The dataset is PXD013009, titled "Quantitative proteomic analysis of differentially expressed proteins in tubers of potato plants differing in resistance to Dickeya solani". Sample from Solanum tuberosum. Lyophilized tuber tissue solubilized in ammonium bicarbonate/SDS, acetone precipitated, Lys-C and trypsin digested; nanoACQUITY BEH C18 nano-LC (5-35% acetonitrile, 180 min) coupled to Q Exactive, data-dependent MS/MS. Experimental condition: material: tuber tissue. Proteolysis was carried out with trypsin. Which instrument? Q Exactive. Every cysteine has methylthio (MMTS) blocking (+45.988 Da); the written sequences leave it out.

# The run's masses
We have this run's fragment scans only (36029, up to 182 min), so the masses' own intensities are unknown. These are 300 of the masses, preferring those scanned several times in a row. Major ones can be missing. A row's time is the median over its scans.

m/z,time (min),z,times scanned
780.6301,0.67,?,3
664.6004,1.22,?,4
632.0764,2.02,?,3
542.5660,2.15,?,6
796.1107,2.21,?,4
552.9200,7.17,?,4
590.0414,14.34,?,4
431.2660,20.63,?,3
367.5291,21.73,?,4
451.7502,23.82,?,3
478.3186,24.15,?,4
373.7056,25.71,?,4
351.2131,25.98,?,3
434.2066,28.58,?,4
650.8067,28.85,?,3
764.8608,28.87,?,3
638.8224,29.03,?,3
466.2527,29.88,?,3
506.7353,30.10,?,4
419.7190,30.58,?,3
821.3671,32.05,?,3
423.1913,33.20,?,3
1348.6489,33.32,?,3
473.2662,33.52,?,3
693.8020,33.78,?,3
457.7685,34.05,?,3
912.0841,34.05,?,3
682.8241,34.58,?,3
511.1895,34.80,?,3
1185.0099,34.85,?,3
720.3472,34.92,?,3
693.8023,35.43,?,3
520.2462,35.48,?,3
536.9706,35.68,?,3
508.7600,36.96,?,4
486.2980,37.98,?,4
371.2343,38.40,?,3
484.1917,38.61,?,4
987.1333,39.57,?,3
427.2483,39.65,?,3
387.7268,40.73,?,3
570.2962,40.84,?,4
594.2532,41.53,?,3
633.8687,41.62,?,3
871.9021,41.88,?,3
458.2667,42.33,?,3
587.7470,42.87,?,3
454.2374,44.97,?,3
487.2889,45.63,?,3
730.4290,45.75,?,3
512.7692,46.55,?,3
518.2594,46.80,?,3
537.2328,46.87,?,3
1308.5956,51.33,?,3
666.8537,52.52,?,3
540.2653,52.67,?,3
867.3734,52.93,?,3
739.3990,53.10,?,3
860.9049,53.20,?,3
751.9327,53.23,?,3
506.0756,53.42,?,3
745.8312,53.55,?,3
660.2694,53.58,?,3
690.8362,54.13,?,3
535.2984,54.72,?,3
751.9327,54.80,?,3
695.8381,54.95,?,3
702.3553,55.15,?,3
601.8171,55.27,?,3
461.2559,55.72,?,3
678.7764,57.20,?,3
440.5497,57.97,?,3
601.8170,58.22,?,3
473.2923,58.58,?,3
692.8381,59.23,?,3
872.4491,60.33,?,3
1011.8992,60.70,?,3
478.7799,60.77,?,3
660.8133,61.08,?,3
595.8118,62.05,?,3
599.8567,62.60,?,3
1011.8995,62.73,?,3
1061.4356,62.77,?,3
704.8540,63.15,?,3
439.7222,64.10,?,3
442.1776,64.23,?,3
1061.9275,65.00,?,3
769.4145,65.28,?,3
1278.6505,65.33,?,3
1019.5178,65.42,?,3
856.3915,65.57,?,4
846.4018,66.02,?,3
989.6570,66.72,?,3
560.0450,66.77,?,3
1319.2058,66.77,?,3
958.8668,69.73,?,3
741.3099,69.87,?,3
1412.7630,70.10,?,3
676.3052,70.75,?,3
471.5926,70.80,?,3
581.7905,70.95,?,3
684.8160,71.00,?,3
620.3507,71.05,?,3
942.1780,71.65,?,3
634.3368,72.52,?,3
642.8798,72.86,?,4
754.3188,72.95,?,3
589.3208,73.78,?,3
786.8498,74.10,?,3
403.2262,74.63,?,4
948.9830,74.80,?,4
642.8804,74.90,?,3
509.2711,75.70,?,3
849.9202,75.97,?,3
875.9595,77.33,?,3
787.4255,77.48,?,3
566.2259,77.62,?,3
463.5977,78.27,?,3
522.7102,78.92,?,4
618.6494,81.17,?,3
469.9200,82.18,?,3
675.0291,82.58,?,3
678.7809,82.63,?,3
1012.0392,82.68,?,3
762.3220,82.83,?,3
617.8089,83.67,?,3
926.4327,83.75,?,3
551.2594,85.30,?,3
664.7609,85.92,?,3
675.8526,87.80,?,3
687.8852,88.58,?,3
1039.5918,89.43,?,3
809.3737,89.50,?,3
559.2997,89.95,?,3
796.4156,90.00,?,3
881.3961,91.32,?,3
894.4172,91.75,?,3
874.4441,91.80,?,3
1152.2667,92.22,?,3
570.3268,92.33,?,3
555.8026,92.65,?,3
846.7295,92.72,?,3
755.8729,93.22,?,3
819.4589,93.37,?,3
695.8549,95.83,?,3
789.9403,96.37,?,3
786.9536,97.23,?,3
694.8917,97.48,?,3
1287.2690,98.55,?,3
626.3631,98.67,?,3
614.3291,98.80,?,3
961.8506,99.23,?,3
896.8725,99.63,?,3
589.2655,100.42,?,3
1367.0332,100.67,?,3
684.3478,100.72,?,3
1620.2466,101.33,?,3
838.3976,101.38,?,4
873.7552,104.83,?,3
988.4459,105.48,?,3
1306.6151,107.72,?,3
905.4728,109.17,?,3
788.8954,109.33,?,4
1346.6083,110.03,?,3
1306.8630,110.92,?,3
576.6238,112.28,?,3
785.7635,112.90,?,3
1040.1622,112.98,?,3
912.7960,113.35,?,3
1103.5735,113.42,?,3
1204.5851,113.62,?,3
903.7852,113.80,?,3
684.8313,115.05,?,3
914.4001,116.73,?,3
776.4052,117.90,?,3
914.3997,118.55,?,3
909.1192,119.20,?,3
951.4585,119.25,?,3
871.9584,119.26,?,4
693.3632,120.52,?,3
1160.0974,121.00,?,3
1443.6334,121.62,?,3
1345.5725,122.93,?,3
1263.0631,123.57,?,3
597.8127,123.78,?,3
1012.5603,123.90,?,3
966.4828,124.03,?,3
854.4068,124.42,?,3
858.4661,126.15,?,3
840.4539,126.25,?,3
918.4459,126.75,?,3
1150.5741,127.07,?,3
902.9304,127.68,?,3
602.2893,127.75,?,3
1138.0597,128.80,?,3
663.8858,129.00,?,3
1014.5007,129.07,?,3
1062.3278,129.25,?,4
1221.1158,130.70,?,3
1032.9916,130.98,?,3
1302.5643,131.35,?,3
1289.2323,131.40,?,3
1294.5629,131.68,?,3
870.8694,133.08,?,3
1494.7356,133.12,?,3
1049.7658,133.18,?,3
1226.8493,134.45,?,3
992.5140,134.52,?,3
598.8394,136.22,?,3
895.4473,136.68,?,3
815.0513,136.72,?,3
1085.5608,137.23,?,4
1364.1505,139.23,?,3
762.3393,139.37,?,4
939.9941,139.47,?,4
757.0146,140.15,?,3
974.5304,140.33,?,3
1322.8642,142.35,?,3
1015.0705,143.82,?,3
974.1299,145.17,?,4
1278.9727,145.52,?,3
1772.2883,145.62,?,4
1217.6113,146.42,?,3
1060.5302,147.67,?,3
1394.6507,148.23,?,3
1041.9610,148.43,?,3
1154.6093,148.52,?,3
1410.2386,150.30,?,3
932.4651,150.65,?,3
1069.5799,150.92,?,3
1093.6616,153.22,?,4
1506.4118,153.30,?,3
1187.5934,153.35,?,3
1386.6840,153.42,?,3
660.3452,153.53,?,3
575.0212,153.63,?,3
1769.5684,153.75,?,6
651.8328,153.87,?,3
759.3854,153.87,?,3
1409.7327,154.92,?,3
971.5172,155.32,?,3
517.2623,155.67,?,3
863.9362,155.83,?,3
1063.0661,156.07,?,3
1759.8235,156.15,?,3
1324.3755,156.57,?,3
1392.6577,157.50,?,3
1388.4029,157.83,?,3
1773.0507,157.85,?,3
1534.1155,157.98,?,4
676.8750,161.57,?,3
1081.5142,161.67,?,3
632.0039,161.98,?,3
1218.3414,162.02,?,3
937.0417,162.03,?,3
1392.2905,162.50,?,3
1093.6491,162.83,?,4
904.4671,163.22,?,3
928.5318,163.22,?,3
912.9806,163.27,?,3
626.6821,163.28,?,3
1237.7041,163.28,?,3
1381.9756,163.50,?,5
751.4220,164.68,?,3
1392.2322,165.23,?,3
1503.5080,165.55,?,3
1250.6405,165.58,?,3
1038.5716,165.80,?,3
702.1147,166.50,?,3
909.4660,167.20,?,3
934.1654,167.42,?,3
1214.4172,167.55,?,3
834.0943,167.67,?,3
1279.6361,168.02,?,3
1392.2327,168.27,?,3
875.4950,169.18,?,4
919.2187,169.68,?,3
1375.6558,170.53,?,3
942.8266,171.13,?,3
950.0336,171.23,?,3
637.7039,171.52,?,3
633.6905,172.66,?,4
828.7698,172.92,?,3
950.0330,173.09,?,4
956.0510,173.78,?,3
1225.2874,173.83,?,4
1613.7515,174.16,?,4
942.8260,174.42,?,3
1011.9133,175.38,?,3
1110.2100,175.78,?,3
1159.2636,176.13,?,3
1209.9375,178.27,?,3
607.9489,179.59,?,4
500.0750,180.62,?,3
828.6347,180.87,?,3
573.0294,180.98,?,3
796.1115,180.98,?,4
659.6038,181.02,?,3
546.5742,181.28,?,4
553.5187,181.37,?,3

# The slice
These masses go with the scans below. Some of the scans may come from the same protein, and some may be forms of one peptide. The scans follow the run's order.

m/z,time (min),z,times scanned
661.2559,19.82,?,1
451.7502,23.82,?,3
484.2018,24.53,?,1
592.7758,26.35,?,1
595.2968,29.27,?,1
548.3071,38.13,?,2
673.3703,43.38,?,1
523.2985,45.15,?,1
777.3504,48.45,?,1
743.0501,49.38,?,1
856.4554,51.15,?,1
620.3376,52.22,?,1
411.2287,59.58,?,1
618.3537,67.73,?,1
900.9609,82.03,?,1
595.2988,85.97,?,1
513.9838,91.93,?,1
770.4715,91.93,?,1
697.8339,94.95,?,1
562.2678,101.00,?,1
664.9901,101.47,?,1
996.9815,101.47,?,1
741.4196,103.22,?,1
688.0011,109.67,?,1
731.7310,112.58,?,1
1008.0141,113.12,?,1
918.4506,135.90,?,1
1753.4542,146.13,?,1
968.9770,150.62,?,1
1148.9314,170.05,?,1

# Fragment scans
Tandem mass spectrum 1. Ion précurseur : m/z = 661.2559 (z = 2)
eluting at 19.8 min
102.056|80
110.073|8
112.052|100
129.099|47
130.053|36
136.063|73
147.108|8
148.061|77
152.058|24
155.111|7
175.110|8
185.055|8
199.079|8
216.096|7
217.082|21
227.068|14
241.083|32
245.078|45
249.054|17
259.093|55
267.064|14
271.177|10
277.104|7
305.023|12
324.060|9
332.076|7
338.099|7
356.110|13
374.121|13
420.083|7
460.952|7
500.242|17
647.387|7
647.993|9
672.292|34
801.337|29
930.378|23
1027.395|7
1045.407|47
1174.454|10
Peak annotations: 148.061: y_1 +E; 277.104: y_2 +E; 271.177: b_3 +KAA; 500.242: b_6 +GGD; 672.292: b_8 +GD; 801.337: b_9 +E; 930.378: b_10 +E; 1045.407: b_11 +D; 1174.454: b_12 +E; 259.093: y_2-H2O; 374.121: y_3-H2O; 1027.395: b_11-H2O; 102.056: immonium E
Hits:
- KAAGGDGDEEDEE	99%
From: 40S ribosomal protein S9 (KY290_004443, A0ABQ7WY08)

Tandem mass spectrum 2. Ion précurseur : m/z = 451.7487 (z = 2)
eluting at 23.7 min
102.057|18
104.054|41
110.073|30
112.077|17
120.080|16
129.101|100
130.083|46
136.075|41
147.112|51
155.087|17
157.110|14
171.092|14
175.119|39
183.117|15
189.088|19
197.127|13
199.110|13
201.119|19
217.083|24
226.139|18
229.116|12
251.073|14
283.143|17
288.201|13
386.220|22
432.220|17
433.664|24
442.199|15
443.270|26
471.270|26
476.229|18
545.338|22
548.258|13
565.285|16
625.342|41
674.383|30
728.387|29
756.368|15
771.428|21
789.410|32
Peak annotations: 147.112: y_1 +K; 432.220: y_4 +PGM; 471.270: b_4; 625.342: b_6 +PG; 756.368: b_7 +M; 129.101: y_1-H2O; 130.083: y_1-NH3; 728.387: y_7-H2O; 443.270: a_4; 104.054: immonium M
Hits:
- RTNVPGMK	45%
From: RRM domain-containing protein (KY290_019728, A0ABQ7VHU6), if the peptide is right

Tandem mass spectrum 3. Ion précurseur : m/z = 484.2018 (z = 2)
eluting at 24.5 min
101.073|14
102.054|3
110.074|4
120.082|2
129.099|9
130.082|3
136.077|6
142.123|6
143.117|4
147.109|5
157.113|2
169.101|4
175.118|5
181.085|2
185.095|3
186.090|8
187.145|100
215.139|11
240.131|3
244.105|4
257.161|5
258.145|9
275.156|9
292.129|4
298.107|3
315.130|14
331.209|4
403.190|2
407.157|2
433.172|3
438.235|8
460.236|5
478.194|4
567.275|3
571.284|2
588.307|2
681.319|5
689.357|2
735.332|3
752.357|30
Peak annotations: 175.118: y_1 +R; 331.209: y_3 +GV; 588.307: y_5 +QE; 689.357: y_6 +T; 257.161: y_2-NH3; 571.284: y_5-NH3; 102.054: a_1
Hits:
- ECTQEGVR	90%
From: Early nodulin (KY290_035269, A0ABQ7U5M0)

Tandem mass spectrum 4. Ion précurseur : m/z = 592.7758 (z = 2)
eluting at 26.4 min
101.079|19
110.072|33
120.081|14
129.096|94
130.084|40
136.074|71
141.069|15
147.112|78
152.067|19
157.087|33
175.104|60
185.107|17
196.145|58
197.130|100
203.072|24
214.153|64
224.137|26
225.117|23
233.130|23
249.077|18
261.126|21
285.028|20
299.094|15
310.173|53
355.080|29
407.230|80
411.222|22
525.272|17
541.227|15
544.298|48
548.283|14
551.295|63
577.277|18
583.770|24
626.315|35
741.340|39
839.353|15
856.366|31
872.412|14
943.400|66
Peak annotations: 147.112: y_1 +K; 310.173: y_2 +Y; 411.222: y_3 +T; 525.272: y_4 +N; 626.315: y_5 +T; 741.340: y_6 +D; 856.366: y_7 +D; 943.400: y_8 +S; 130.084: y_1-NH3; 839.353: y_7-NH3; 224.137: b_2-H2O; 541.227: b_5-H2O; 214.153: a_2; 583.770: prec-H2O^2; 136.074: immonium Y
Hits:
- QLSDDTNTYK	99%
From: Prefoldin subunit 1 (KY290_032998, A0ABQ7UDR1)

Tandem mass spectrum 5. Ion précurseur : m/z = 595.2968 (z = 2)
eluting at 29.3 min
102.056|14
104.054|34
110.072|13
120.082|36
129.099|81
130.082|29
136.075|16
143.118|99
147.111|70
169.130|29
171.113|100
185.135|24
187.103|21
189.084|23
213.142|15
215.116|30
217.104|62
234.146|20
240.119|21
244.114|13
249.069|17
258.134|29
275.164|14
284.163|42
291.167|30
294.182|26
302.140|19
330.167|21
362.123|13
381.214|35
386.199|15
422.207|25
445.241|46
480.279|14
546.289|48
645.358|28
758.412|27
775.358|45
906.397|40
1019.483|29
Peak annotations: 147.111: y_1 +K; 775.358: y_6; 906.397: y_7 +M; 1019.483: y_8 +L; 171.113: b_2 +AV; 386.199: y_3-H2O; 143.118: a_2; 102.056: immonium E; 104.054: immonium M
Hits:
- AVLMNEQEQK	90%
From: Prefoldin subunit 1 (KY290_032998, A0ABQ7UDR1)

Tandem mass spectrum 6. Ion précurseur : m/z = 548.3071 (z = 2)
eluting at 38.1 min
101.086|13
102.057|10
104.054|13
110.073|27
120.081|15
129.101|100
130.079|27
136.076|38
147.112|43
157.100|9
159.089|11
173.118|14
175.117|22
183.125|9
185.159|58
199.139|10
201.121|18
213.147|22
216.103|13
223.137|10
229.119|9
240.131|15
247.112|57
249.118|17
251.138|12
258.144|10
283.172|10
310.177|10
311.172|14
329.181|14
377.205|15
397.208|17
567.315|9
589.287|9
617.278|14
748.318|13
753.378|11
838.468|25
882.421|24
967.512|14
Peak annotations: 147.112: y_1 +K; 310.177: y_2 +Y; 397.208: y_3 +S; 567.315: y_5 +GL; 838.468: y_8 +TGL; 967.512: y_9 +E; 258.144: b_2 +KE; 129.101: y_1-H2O; 240.131: b_2-H2O; 329.181: int TGLG; 136.076: immonium Y
Hits:
- KETGLGLSYK	99%
From: proline--tRNA ligase (KY290_028740, A0ABQ7UIS3)

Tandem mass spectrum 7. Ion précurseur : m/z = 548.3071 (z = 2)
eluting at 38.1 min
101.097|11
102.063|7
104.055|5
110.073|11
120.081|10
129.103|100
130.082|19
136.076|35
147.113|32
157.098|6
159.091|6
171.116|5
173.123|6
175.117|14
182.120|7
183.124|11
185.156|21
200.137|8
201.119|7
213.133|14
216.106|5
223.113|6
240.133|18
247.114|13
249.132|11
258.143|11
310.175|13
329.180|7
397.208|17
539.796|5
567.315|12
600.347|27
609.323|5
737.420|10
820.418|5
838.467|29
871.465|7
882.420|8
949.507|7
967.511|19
The same precursor as scan 6 and at about the same time. Shared peaks include that scan's b_2, y_1, y_2, y_3, y_5, y_8 and y_9.
Peak annotations: 147.113: y_1 +K; 310.175: y_2 +Y; 397.208: y_3 +S; 567.315: y_5 +GL; 737.420: y_7 +GL; 838.467: y_8 +T; 967.511: y_9 +E; 258.143: b_2 +KE; 949.507: b_9; 129.103: y_1-H2O; 240.133: b_2-H2O; 539.796: prec-NH3^2; 329.180: int TGLG; 136.076: immonium Y
Hits:
- KETGLGLSYK	99%
From: proline--tRNA ligase (KY290_028740, A0ABQ7UIS3)

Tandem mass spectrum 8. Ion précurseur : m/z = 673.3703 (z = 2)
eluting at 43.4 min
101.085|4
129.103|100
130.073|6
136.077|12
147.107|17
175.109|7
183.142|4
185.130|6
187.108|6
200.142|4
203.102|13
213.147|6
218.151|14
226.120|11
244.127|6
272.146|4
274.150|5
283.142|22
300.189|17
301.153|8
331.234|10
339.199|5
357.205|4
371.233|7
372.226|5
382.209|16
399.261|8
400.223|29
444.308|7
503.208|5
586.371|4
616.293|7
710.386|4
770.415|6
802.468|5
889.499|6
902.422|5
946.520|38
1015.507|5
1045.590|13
Peak annotations: 218.151: y_2 +AK; 331.234: y_3 +L; 802.468: y_8; 889.499: y_9 +S; 946.520: y_10 +G; 1045.590: y_11 +V; 301.153: b_3 +GDK; 400.223: b_4 +V; 902.422: b_10; 1015.507: b_11 +L; 129.103: y_1-H2O; 283.142: b_3-H2O; 382.209: b_4-H2O; 372.226: a_4
Hits:
- GDKVGSSEAALLAK	99%
From: 60S acidic ribosomal protein P0 (Q307Z8)

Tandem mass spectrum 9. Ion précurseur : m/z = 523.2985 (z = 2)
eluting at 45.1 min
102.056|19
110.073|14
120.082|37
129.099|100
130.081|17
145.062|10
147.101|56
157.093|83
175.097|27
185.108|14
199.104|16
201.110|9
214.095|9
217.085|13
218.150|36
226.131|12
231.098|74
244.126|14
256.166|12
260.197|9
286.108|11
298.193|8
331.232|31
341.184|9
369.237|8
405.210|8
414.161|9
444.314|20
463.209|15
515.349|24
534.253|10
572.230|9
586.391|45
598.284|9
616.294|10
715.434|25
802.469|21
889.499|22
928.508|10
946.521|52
Relative to scan 8, the neutral mass is about 300.14 Da lighter. Shared peaks include that scan's y_2, y_3, y_8, y_9 and y_10.
Peak annotations: 218.150: y_2 +AK; 331.232: y_3 +L; 444.314: y_4 +L; 515.349: y_5 +A; 586.391: y_6 +A; 715.434: y_7 +E; 802.469: y_8 +S; 889.499: y_9 +S; 946.521: y_10 +G; 244.126: b_3 +VGS; 928.508: y_10-H2O; 256.166: int AAL; 102.056: immonium E
Hits:
- VGSSEAALLAK	99%
From: 60S acidic ribosomal protein P0 (Q307Z8)

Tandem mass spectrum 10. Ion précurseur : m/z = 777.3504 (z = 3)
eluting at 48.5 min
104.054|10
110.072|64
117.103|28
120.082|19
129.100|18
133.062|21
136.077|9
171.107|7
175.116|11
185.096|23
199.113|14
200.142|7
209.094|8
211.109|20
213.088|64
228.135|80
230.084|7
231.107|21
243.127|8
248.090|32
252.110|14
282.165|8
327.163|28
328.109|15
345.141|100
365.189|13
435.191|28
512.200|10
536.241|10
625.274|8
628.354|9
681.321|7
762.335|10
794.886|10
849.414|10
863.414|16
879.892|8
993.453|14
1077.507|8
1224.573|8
Peak annotations: 133.062: y_1 +N; 248.090: y_2 +D; 345.141: y_3 +P; 228.135: b_2 +VQ; 1077.507: b_10; 1224.573: b_11 +F; 681.321: b_12^2 +H; 794.886: b_14^2 +LN; 863.414: b_15^2 +H; 993.453: b_17^2 +ME; 211.109: b_2-NH3; 200.142: a_2; 213.088: int PD; 252.110: int HN; 104.054: immonium M; 110.072: immonium H; 120.082: immonium F
Hits:
- VQVQHNNEGAFHLNHMEPDN	90%
From: Cysteine proteinase inhibitor (LOC102591337, M1CID9)

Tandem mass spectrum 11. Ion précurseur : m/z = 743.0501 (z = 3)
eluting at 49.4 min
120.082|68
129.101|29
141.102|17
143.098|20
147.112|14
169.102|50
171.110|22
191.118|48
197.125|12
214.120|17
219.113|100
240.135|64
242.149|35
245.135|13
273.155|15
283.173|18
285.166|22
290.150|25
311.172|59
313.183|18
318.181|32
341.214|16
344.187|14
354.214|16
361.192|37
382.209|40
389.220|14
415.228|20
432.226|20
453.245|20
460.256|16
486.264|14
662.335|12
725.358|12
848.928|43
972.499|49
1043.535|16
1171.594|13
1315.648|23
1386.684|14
Peak annotations: 147.112: y_1 +K; 662.335: y_5; 972.499: y_9; 1043.535: y_10 +A; 1171.594: y_12 +GA; 1315.648: y_14 +GS; 1386.684: y_15 +A; 848.928: y_19^2; 219.113: b_2 +FA; 318.181: b_3 +V; 389.220: b_4 +A; 460.256: b_5 +A; 129.101: y_1-H2O; 191.118: a_2; 214.120: int AAA; 240.135: int AAP; 242.149: int AVA; 311.172: int AAAP; 382.209: int PAAAA; 120.082: immonium F
Hits:
- FAVAAAPAAAAGSGAAPAAAKEEEK	99%
From: 60S acidic ribosomal protein P0 (Q307Z8)

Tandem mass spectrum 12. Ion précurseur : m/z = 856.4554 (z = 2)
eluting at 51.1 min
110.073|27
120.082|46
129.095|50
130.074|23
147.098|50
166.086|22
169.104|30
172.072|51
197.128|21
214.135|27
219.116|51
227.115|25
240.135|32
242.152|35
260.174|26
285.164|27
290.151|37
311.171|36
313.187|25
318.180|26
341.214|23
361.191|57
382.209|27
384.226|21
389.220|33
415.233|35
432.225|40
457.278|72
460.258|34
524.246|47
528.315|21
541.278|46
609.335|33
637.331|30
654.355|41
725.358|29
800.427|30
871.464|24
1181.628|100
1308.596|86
Relative to scan 11, the neutral mass is about 515.23 Da lighter. Recurring here: scan 11's b_2, b_3, b_4 and b_5. Shifted by that mass: scan 11's y_9 to 457.278 (y_5 here), y_10 to 528.315 (y_6 here), y_14 to 800.427 (y_10 here), y_15 to 871.464 (y_11 here).
Peak annotations: 457.278: y_5; 528.315: y_6 +A; 800.427: y_10; 871.464: y_11 +A; 1181.628: y_15; 219.116: b_2 +FA; 318.180: b_3 +V; 389.220: b_4 +A; 460.258: b_5 +A; 240.135: int AAP; 242.152: int AVA; 311.171: int AAAP; 313.187: int AVAA; 382.209: int PAAAA; 120.082: immonium F
Hits:
- FAVAAAPAAAAGSGAAPAAAK	90%
From: 60S acidic ribosomal protein P0 (Q307Z8)

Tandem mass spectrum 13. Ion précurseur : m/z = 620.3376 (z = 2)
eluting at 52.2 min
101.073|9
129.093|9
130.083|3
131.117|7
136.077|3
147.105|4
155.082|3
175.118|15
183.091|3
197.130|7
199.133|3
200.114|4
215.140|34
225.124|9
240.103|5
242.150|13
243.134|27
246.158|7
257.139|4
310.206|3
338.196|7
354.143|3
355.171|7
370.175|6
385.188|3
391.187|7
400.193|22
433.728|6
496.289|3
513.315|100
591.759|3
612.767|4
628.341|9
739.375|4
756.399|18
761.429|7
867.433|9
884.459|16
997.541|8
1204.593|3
Peak annotations: 175.118: y_1 +R; 246.158: y_2 +A; 513.315: y_5 +PGL; 628.341: y_6 +D; 756.399: y_7 +Q; 884.459: y_8 +Q; 997.541: y_9 +L; 243.134: b_2 +EL; 496.289: y_5-NH3; 739.375: y_7-NH3; 867.433: y_8-NH3; 433.728: y_8-H2O^2; 225.124: b_2-H2O; 215.140: a_2; 155.082: int PG; 242.150: int LQ
Hits:
- ELLQQDPGLAR	99%
From: Prefoldin subunit 1 (KY290_032998, A0ABQ7UDR1)

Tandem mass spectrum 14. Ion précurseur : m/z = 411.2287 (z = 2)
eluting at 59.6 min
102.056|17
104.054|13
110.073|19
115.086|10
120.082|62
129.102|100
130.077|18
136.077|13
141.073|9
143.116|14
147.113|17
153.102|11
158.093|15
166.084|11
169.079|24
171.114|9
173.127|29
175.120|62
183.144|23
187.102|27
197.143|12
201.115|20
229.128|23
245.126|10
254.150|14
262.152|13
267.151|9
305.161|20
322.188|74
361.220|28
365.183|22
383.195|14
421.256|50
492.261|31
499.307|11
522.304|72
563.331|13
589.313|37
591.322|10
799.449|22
Peak annotations: 175.120: y_1 +R; 322.188: y_2 +F; 421.256: y_3 +V; 522.304: y_4 +T; 158.093: y_1-NH3; 305.161: y_2-NH3; 383.195: b_4-H2O; 102.056: a_1; 120.082: immonium F
Hits:
- EGLTVFR	85%
From: Peptidase M1 family protein (KY290_011818, A0ABQ7W1R3)
Apparently also in the isolation window: LGMKPIPMVSR, charge 3, m/z 410.23; its peaks: 171.114: b_2; 262.152: y_2; 361.220: y_3; 492.261: y_4; 589.313: y_5; 799.449: y_7

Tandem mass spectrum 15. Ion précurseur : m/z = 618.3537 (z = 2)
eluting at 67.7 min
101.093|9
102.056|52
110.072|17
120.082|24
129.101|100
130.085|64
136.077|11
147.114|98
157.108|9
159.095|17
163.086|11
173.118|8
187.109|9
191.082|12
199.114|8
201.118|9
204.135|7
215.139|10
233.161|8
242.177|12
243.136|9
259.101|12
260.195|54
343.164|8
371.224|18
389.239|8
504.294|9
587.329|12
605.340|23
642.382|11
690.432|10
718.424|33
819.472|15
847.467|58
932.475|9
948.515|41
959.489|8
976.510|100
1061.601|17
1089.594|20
Peak annotations: 147.114: y_1 +K; 260.195: y_2 +L; 389.239: y_3 +E; 504.294: b_4; 605.340: b_5 +T; 718.424: b_6 +L; 847.467: b_7 +E; 976.510: b_8 +E; 1089.594: b_9 +L; 129.101: y_1-H2O; 130.085: y_1-NH3; 587.329: b_5-H2O; 959.489: b_8-NH3; 690.432: a_6; 819.472: a_7; 948.515: a_8; 1061.601: a_9; 215.139: int LT; 243.136: int LE; 102.056: immonium E; 136.077: immonium Y
Hits:
- RAYLTLEELK	99%
From: Prefoldin subunit 1 (KY290_032998, A0ABQ7UDR1)

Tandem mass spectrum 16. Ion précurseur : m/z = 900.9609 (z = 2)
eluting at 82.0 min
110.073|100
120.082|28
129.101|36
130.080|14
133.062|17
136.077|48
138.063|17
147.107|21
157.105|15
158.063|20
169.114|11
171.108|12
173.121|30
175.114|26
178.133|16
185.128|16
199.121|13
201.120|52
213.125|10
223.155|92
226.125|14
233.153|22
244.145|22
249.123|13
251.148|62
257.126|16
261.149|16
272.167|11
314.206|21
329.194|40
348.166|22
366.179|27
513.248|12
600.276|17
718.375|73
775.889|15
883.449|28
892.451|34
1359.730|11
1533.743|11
Peak annotations: 329.194: y_3 +PGR; 718.375: y_14^2; 775.889: y_15^2 +D; 251.148: b_2 +HI; 366.179: b_3 +D; 513.248: b_4 +F; 600.276: b_5 +S; 883.449: y_9-NH3; 1533.743: y_15-NH3; 348.166: b_3-H2O; 223.155: a_2; 892.451: prec-NH3^2; 110.073: immonium H; 120.082: immonium F
Hits:
- HIDFSLTSPFGGGRPGR	90%
From: 40S ribosomal protein S9 (KY290_004443, A0ABQ7WY08)

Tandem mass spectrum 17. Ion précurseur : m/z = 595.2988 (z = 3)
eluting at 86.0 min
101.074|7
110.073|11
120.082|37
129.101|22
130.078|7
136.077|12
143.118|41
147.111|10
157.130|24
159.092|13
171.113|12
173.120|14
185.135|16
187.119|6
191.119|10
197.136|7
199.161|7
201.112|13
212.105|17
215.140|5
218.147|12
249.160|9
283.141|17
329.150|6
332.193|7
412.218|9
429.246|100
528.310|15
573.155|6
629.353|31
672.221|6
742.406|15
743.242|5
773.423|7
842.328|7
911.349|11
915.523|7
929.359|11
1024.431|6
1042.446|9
Peak annotations: 147.111: y_1 +K; 218.147: y_2 +A; 332.193: y_3 +N; 429.246: y_4 +P; 528.310: y_5 +V; 629.353: y_6 +T; 171.113: b_2 +GL; 842.328: b_8; 929.359: b_9 +S; 1042.446: b_10 +L; 129.101: y_1-H2O; 412.218: y_4-NH3; 911.349: b_9-H2O; 1024.431: b_10-H2O; 143.118: a_2; 212.105: int PN; 215.140: int IT; 283.141: int PNA; 110.073: immonium H
Hits:
- GLCGDHNVSLITVPNAK	99%
From: 40S ribosomal protein S12 (KY290_010407, A0ABQ7VYB3)

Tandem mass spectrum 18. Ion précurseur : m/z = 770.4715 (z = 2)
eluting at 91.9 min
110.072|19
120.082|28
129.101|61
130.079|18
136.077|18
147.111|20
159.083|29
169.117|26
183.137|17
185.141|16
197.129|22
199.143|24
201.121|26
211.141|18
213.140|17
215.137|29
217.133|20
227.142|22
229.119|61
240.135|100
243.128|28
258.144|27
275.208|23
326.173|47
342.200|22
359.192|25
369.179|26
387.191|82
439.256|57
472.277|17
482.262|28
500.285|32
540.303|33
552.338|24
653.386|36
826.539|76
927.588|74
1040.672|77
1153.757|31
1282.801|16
Peak annotations: 147.111: y_1 +K; 275.208: y_2 +K; 826.539: y_7; 927.588: y_8 +T; 1040.672: y_9 +I; 1153.757: y_10 +I; 1282.801: y_11 +E; 258.144: b_3 +GTV; 387.191: b_4 +E; 129.101: y_1-H2O; 240.135: b_3-H2O; 369.179: b_4-H2O; 482.262: b_5-H2O; 359.192: a_4; 197.129: int PV; 215.137: int IT; 229.119: int VE; 326.173: int PVE; 342.200: int VEI; 439.256: int PVEL; 552.338: int PVELI
Hits:
- GTVEIITPVELIKK	90%
- GTVEIITPVEIIKK	5%
From: 60S acidic ribosomal protein P0 (Q307Z8)

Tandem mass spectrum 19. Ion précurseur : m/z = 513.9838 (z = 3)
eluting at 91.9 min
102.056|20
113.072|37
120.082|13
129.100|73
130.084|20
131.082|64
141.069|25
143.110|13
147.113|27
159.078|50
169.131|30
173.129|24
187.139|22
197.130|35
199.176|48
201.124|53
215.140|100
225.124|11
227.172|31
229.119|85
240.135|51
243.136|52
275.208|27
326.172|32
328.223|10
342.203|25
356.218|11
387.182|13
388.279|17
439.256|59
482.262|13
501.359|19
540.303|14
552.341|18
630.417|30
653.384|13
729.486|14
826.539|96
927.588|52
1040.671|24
The same neutral mass as scan 18, in a different charge state and at about the same time. The peaks in common include that scan's y_1, y_2, y_7, y_8 and y_9.
Peak annotations: 147.113: y_1 +K; 275.208: y_2 +K; 630.417: y_5 +ELI; 729.486: y_6 +V; 826.539: y_7 +P; 927.588: y_8 +T; 1040.671: y_9 +I; 159.078: b_2 +GT; 130.084: y_1-NH3; 240.135: b_3-H2O; 482.262: b_5-H2O; 131.082: a_2; 326.172: int PVE; 328.223: int IIT; 342.203: int VEI; 356.218: int EII; 439.256: int PVEL; 552.341: int PVELI; 102.056: immonium E
Hits:
- GTVEIITPVELIKK	90%
- GTVEIITPVEIIKK	5%
From: 60S acidic ribosomal protein P0 (Q307Z8)

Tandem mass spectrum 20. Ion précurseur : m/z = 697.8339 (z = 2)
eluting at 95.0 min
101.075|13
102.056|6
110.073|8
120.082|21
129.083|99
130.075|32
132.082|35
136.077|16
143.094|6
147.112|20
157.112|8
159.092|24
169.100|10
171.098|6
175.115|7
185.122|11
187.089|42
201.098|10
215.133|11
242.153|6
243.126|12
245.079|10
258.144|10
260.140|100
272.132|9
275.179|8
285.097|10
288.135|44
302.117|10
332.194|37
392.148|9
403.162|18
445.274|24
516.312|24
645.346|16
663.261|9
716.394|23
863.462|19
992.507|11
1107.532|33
Peak annotations: 147.112: y_1 +K; 332.194: y_3 +GQ; 445.274: y_4 +L; 516.312: y_5 +A; 716.394: y_7 +AE; 863.462: y_8 +F; 992.507: y_9 +E; 1107.532: y_10 +D; 288.135: b_2 +TW; 403.162: b_3 +D; 258.144: y_2-NH3; 260.140: a_2; 245.079: int DE; 392.148: int DEF; 102.056: immonium E; 120.082: immonium F; 159.092: immonium W
Hits:
- TWDEFAEALGQK	99%
From: proline--tRNA ligase (KY290_028740, A0ABQ7UIS3)

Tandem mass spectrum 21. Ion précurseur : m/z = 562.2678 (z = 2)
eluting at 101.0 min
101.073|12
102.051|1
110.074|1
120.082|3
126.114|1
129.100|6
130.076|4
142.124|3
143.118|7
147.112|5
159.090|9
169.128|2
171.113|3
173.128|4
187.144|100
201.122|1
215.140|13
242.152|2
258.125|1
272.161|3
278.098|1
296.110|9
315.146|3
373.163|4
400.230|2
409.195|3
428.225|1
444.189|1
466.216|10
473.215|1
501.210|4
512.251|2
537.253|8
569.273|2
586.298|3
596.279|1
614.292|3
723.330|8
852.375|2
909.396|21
Peak annotations: 147.112: y_1 +K; 296.110: y_2 +C; 409.195: y_3 +L; 466.216: y_4 +G; 537.253: y_5 +A; 723.330: y_6 +W; 852.375: y_7 +E; 909.396: y_8 +G; 215.140: b_2 +TL; 272.161: b_3 +G; 278.098: y_2-H2O; 569.273: b_5-H2O; 187.144: a_2; 143.118: int LG-CO; 171.113: int LG; 242.152: int AGL; 258.125: int WA; 315.146: int WAG; 444.189: int GEWA; 159.090: immonium W
Hits:
- TLGEWAGLCK	99%
From: 40S ribosomal protein S12 (KY290_010407, A0ABQ7VYB3)

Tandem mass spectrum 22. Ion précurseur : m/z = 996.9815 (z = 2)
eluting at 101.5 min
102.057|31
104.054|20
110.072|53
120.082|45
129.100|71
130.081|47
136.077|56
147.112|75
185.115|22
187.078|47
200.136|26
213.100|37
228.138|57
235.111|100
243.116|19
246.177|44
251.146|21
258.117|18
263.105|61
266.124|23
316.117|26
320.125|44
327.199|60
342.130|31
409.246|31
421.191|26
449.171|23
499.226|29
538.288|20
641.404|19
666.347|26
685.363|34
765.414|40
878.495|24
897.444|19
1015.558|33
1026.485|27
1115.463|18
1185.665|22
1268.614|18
Peak annotations: 147.112: y_1 +K; 246.177: y_2 +V; 409.246: y_3 +Y; 538.288: y_4 +E; 666.347: y_5 +Q; 765.414: y_6 +V; 878.495: y_7 +I; 1015.558: y_8 +H; 1185.665: y_10 +GL; 263.105: b_2 +DF; 320.125: b_3 +G; 449.171: b_4 +E; 1115.463: b_10; 235.111: a_2; 110.072: immonium H; 120.082: immonium F; 136.077: immonium Y
Hits:
- DFGEETEGLHIVQEYVK	99%
From: 40S ribosomal protein S12 (KY290_010407, A0ABQ7VYB3)

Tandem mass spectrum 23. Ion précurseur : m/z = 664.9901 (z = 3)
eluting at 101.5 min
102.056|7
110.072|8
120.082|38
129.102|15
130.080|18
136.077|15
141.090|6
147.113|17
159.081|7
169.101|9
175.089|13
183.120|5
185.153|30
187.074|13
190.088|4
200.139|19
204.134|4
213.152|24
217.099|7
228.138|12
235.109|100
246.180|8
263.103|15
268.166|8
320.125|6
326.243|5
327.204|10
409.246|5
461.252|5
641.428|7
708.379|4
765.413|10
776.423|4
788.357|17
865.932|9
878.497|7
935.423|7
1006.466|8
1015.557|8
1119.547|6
The same neutral mass as scan 22, at another charge and at about the same time. Recurring here: scan 22's b_2, b_3, y_1, y_2, y_3, y_6, y_7 and y_8.
Peak annotations: 147.113: y_1 +K; 246.180: y_2 +V; 409.246: y_3 +Y; 765.413: y_6 +VQE; 878.497: y_7 +I; 1015.557: y_8 +H; 708.379: y_12^2; 865.932: y_15^2 +GEE; 263.103: b_2 +DF; 320.125: b_3 +G; 129.102: y_1-H2O; 235.109: a_2; 102.056: immonium E; 110.072: immonium H; 120.082: immonium F; 136.077: immonium Y
Hits:
- DFGEETEGLHIVQEYVK	99%
From: 40S ribosomal protein S12 (KY290_010407, A0ABQ7VYB3)

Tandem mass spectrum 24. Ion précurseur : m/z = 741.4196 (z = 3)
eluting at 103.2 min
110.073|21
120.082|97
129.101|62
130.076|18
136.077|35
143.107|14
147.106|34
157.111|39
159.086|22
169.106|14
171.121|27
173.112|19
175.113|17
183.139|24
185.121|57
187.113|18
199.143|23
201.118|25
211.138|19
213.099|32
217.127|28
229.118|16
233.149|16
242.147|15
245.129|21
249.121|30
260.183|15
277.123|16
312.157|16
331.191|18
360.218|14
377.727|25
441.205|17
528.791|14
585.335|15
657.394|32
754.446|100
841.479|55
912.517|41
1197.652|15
Peak annotations: 657.394: y_7; 754.446: y_8 +P; 377.727: y_8^2; 841.479: y_9 +S; 912.517: y_10 +A; 1197.652: b_11; 129.101: y_1-H2O; 312.157: int PDV; 120.082: immonium F
Hits:
- IPDVEKPSFLAIASPPSLAAAK	90%
From: FAD-binding FR-type domain-containing protein (KY290_026499, A0ABQ7UWN4)

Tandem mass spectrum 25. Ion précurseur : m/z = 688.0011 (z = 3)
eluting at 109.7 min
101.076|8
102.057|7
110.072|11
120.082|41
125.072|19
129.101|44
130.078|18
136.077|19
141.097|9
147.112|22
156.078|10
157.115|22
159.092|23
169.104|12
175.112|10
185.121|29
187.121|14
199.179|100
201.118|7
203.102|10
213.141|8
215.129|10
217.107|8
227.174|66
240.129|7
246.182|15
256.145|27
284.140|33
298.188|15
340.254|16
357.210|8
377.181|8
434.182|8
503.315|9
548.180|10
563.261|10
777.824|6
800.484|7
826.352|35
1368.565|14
Peak annotations: 147.112: y_1 +K; 246.182: y_2 +V; 503.315: y_4 +KE; 1368.565: y_11; 777.824: y_12^2 +W; 826.352: y_13^2 +P; 227.174: b_2 +LI; 340.254: b_3 +L; 129.101: y_1-H2O; 357.210: y_3-H2O; 199.179: a_2; 256.145: int PW-CO; 284.140: int PW; 159.092: immonium W
Hits:
- LILAPWCDEEDVEKEVK	99%
From: proline--tRNA ligase (KY290_028740, A0ABQ7UIS3)

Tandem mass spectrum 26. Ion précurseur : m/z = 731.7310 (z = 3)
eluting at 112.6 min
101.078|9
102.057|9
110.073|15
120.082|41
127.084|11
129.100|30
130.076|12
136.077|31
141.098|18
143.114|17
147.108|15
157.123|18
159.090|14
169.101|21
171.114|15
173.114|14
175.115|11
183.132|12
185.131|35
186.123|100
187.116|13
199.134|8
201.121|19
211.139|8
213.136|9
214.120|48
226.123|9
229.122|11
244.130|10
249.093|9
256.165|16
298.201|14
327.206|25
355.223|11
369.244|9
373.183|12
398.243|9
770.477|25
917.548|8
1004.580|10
Peak annotations: 770.477: y_7; 917.548: y_8 +F; 1004.580: y_9 +S; 214.120: b_2 +NV; 327.206: b_3 +L; 398.243: b_4 +A; 186.123: a_2; 171.114: int AV; 185.131: int LA; 244.130: int DK; 256.165: int AIA; 102.057: immonium E; 120.082: immonium F; 136.077: immonium Y
Hits:
- NVLAIAVETDYSFPLADKVK	90%
From: 60S acidic ribosomal protein P0 (Q307Z8)

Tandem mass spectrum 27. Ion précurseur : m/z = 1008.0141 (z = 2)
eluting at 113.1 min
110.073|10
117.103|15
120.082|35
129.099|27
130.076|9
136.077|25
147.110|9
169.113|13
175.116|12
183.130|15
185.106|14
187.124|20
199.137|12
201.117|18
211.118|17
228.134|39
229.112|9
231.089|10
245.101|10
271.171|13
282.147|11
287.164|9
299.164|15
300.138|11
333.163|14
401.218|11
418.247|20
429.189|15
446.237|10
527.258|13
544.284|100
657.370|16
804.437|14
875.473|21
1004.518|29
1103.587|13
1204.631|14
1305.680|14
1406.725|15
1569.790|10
Peak annotations: 175.116: y_1 +R; 544.284: y_5; 657.370: y_6 +I; 804.437: y_7 +F; 875.473: y_8 +A; 1004.518: y_9 +E; 1103.587: y_10 +V; 1204.631: y_11 +T; 1305.680: y_12 +T; 1406.725: y_13 +T; 1569.790: y_14 +Y; 446.237: b_5; 527.258: y_5-NH3; 418.247: a_5; 228.134: int GGL; 120.082: immonium F; 136.077: immonium Y
Hits:
- FAGGLYTTTVEAFIPNTGR	99%
From: proline--tRNA ligase (KY290_028740, A0ABQ7UIS3)

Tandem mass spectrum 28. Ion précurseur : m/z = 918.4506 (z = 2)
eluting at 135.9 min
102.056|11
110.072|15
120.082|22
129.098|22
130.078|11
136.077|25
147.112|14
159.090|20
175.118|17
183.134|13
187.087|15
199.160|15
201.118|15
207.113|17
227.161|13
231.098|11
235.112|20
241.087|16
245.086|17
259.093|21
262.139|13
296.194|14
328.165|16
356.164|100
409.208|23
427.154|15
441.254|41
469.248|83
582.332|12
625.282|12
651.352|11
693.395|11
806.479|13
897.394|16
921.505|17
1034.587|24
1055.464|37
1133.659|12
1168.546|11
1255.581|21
Peak annotations: 175.118: y_1 +R; 693.395: y_5; 806.479: y_6 +I; 921.505: y_7 +D; 1034.587: y_8 +L; 1133.659: y_9 +V; 259.093: b_2 +EE; 102.056: a_1; 231.098: a_2; 136.077: immonium Y
Hits:
- EEADEEVLDILELYR	99%
From: proline--tRNA ligase (KY290_028740, A0ABQ7UIS3)

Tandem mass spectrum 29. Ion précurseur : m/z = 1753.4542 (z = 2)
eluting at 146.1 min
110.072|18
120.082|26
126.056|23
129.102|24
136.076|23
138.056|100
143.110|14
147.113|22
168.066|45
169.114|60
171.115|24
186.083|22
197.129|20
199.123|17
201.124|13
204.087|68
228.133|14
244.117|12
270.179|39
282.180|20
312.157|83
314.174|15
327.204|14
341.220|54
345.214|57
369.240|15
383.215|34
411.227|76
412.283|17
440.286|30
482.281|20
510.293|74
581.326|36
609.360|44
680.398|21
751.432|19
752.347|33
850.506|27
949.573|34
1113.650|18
Peak annotations: 147.113: y_1 +K; 345.214: y_3 +PT; 270.179: b_3 +VGL; 440.286: b_5 +VA; 751.432: b_8 +PVD; 850.506: b_9 +V; 949.573: b_10 +V; 327.204: y_3-H2O; 129.102: a_2; 312.157: int PVD; 341.220: int QVL; 411.227: int PVDV; 510.293: int PVDVV; 609.360: int PVDVVV; 120.082: immonium F
Hits:
- VGLVAPVDVVVPPGNTGLDPSQTSFFQVLNIPTK	60%
From: 60S acidic ribosomal protein P0 (Q307Z8), if the peptide is right

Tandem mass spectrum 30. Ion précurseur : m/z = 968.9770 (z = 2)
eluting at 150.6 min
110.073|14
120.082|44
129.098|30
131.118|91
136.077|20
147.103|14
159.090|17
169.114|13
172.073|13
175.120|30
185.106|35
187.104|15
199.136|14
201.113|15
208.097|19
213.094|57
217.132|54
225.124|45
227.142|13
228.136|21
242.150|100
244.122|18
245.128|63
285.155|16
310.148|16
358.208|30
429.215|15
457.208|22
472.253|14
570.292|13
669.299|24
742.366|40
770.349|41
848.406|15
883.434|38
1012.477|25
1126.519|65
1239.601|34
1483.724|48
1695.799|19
Peak annotations: 175.120: y_1 +R; 669.299: y_5; 770.349: y_6 +T; 883.434: y_7 +L; 1012.477: y_8 +E; 1126.519: y_9 +N; 1239.601: y_10 +L; 1483.724: y_12 +PF; 742.366: y_12^2; 1695.799: y_14 +PD; 848.406: y_14^2; 242.150: b_2 +LQ; 225.124: b_2-NH3; 217.132: int PF-CO; 228.136: int LN; 245.128: int PF; 457.208: int PDPF; 472.253: int PFLN; 570.292: int PDPFL; 120.082: immonium F
Hits:
- LQPDPFLNELTSMFER	99%
From: Signal recognition particle 14 kDa protein (KY290_030074, A0ABQ7UMJ9)

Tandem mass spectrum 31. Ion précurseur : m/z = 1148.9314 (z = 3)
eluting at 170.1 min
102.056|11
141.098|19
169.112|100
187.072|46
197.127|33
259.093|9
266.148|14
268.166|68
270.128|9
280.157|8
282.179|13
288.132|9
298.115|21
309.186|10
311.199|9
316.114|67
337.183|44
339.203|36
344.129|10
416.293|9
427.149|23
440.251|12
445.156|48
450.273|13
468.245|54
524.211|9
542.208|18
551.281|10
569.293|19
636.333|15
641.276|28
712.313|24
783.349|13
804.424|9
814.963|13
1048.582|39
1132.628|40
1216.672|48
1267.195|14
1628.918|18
Peak annotations: 416.293: y_3 +LRK; 1628.918: y_14; 814.963: y_14^2; 1048.582: y_19^2; 1132.628: y_21^2 +PA; 1216.672: y_23^2 +PA; 1267.195: y_24^2 +T; 187.072: b_2 +[+42.0106]-SG; 316.114: b_3 +E; 445.156: b_4 +E; 542.208: b_5 +P; 641.276: b_6 +V; 712.313: b_7 +A; 783.349: b_8 +A; 427.149: b_4-H2O; 102.056: a_1; 197.127: int PV; 259.093: int EE; 266.148: int PAP; 268.166: int PVA; 282.179: int PAL; 339.203: int PVAA; 344.129: int PMD; 450.273: int PAPAL; 468.245: int PVAAE; 569.293: int PVAAET
Hits:
- [+42.0106]-SGEEPVAAETPAPAPALGEPMDIMTALQLVLRK	90%
From: 40S ribosomal protein S12 (KY290_010407, A0ABQ7VYB3)

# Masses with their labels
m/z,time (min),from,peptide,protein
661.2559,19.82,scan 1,KAAGGDGDEEDEE,40S ribosomal protein S9 (A0ABQ7WY08)
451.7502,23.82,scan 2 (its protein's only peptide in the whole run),RTNVPGMK (only a guess),"RRM domain-containing protein (A0ABQ7VHU6), if the peptide is right (rests on one peptide)"
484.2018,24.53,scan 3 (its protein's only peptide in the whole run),ECTQEGVR,Early nodulin (A0ABQ7U5M0) (rests on one peptide)
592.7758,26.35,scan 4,QLSDDTNTYK,Prefoldin subunit 1 (A0ABQ7UDR1)
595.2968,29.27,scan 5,AVLMNEQEQK,Prefoldin subunit 1 (A0ABQ7UDR1)
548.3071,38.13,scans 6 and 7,KETGLGLSYK,proline--tRNA ligase (A0ABQ7UIS3)
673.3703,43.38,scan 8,GDKVGSSEAALLAK,60S acidic ribosomal protein P0 (Q307Z8)
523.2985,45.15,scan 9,VGSSEAALLAK,60S acidic ribosomal protein P0 (Q307Z8)
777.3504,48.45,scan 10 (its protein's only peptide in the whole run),VQVQHNNEGAFHLNHMEPDN,Cysteine proteinase inhibitor (M1CID9) (rests on one peptide)
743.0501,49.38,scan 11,FAVAAAPAAAAGSGAAPAAAKEEEK,60S acidic ribosomal protein P0 (Q307Z8)
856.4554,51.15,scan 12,FAVAAAPAAAAGSGAAPAAAK,60S acidic ribosomal protein P0 (Q307Z8)
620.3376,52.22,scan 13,ELLQQDPGLAR,Prefoldin subunit 1 (A0ABQ7UDR1)
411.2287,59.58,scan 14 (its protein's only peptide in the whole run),EGLTVFR,Peptidase M1 family protein (A0ABQ7W1R3) (rests on one peptide)
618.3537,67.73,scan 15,RAYLTLEELK,Prefoldin subunit 1 (A0ABQ7UDR1)
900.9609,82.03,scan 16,HIDFSLTSPFGGGRPGR,40S ribosomal protein S9 (A0ABQ7WY08)
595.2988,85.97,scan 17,GLCGDHNVSLITVPNAK,40S ribosomal protein S12 (A0ABQ7VYB3)
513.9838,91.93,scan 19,GTVEIITPVELIKK,60S acidic ribosomal protein P0 (Q307Z8)
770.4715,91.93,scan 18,GTVEIITPVELIKK,60S acidic ribosomal protein P0 (Q307Z8)
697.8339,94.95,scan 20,TWDEFAEALGQK,proline--tRNA ligase (A0ABQ7UIS3)
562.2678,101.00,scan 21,TLGEWAGLCK,40S ribosomal protein S12 (A0ABQ7VYB3)
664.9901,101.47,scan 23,DFGEETEGLHIVQEYVK,40S ribosomal protein S12 (A0ABQ7VYB3)
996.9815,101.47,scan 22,DFGEETEGLHIVQEYVK,40S ribosomal protein S12 (A0ABQ7VYB3)
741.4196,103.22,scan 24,IPDVEKPSFLAIASPPSLAAAK,FAD-binding FR-type domain-containing protein (A0ABQ7UWN4)
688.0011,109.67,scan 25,LILAPWCDEEDVEKEVK,proline--tRNA ligase (A0ABQ7UIS3)
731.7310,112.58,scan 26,NVLAIAVETDYSFPLADKVK,60S acidic ribosomal protein P0 (Q307Z8)
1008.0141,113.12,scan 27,FAGGLYTTTVEAFIPNTGR,proline--tRNA ligase (A0ABQ7UIS3)
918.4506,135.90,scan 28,EEADEEVLDILELYR,proline--tRNA ligase (A0ABQ7UIS3)
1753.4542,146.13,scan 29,VGLVAPVDVVVPPGNTGLDPSQTSFFQVLNIPTK (uncertain),"60S acidic ribosomal protein P0 (Q307Z8), if the peptide is right"
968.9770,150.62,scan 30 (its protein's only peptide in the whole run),LQPDPFLNELTSMFER,Signal recognition particle 14 kDa protein (A0ABQ7UMJ9) (rests on one peptide)
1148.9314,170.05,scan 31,[+42.0106]-SGEEPVAAETPAPAPALGEPMDIMTALQLVLRK,40S ribosomal protein S12 (A0ABQ7VYB3)

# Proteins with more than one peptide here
- Scans 1 and 16: 2 peptides of 40S ribosomal protein S9 (KY290_004443, A0ABQ7WY08). These scans cover residues 157-173 and 299-311 of its 311 residues.
- Scans 4, 5, 13 and 15: 4 peptides of Prefoldin subunit 1 (KY290_032998, A0ABQ7UDR1). These scans cover residues 40-59, 71-80 and 111-121 of its 129 residues.
- Scans 6, 7, 20, 25, 27 and 28: 5 peptides of proline--tRNA ligase (KY290_028740, A0ABQ7UIS3). These scans cover residues 28-37, 198-212, 234-252, 441-452 and 454-470 of its 515 residues.
- Scans 8, 9, 11, 12, 18, 19 and 26: 6 peptides of 60S acidic ribosomal protein P0 (Q307Z8). These scans cover residues 153-180, 250-269 and 278-302 of its 320 residues. Scan 29 may belong here too.
- Scans 17, 21, 22, 23 and 31: 4 peptides of 40S ribosomal protein S12 (KY290_010407, A0ABQ7VYB3). These scans cover residues 2-34, 77-103 and 123-139 of its 141 residues.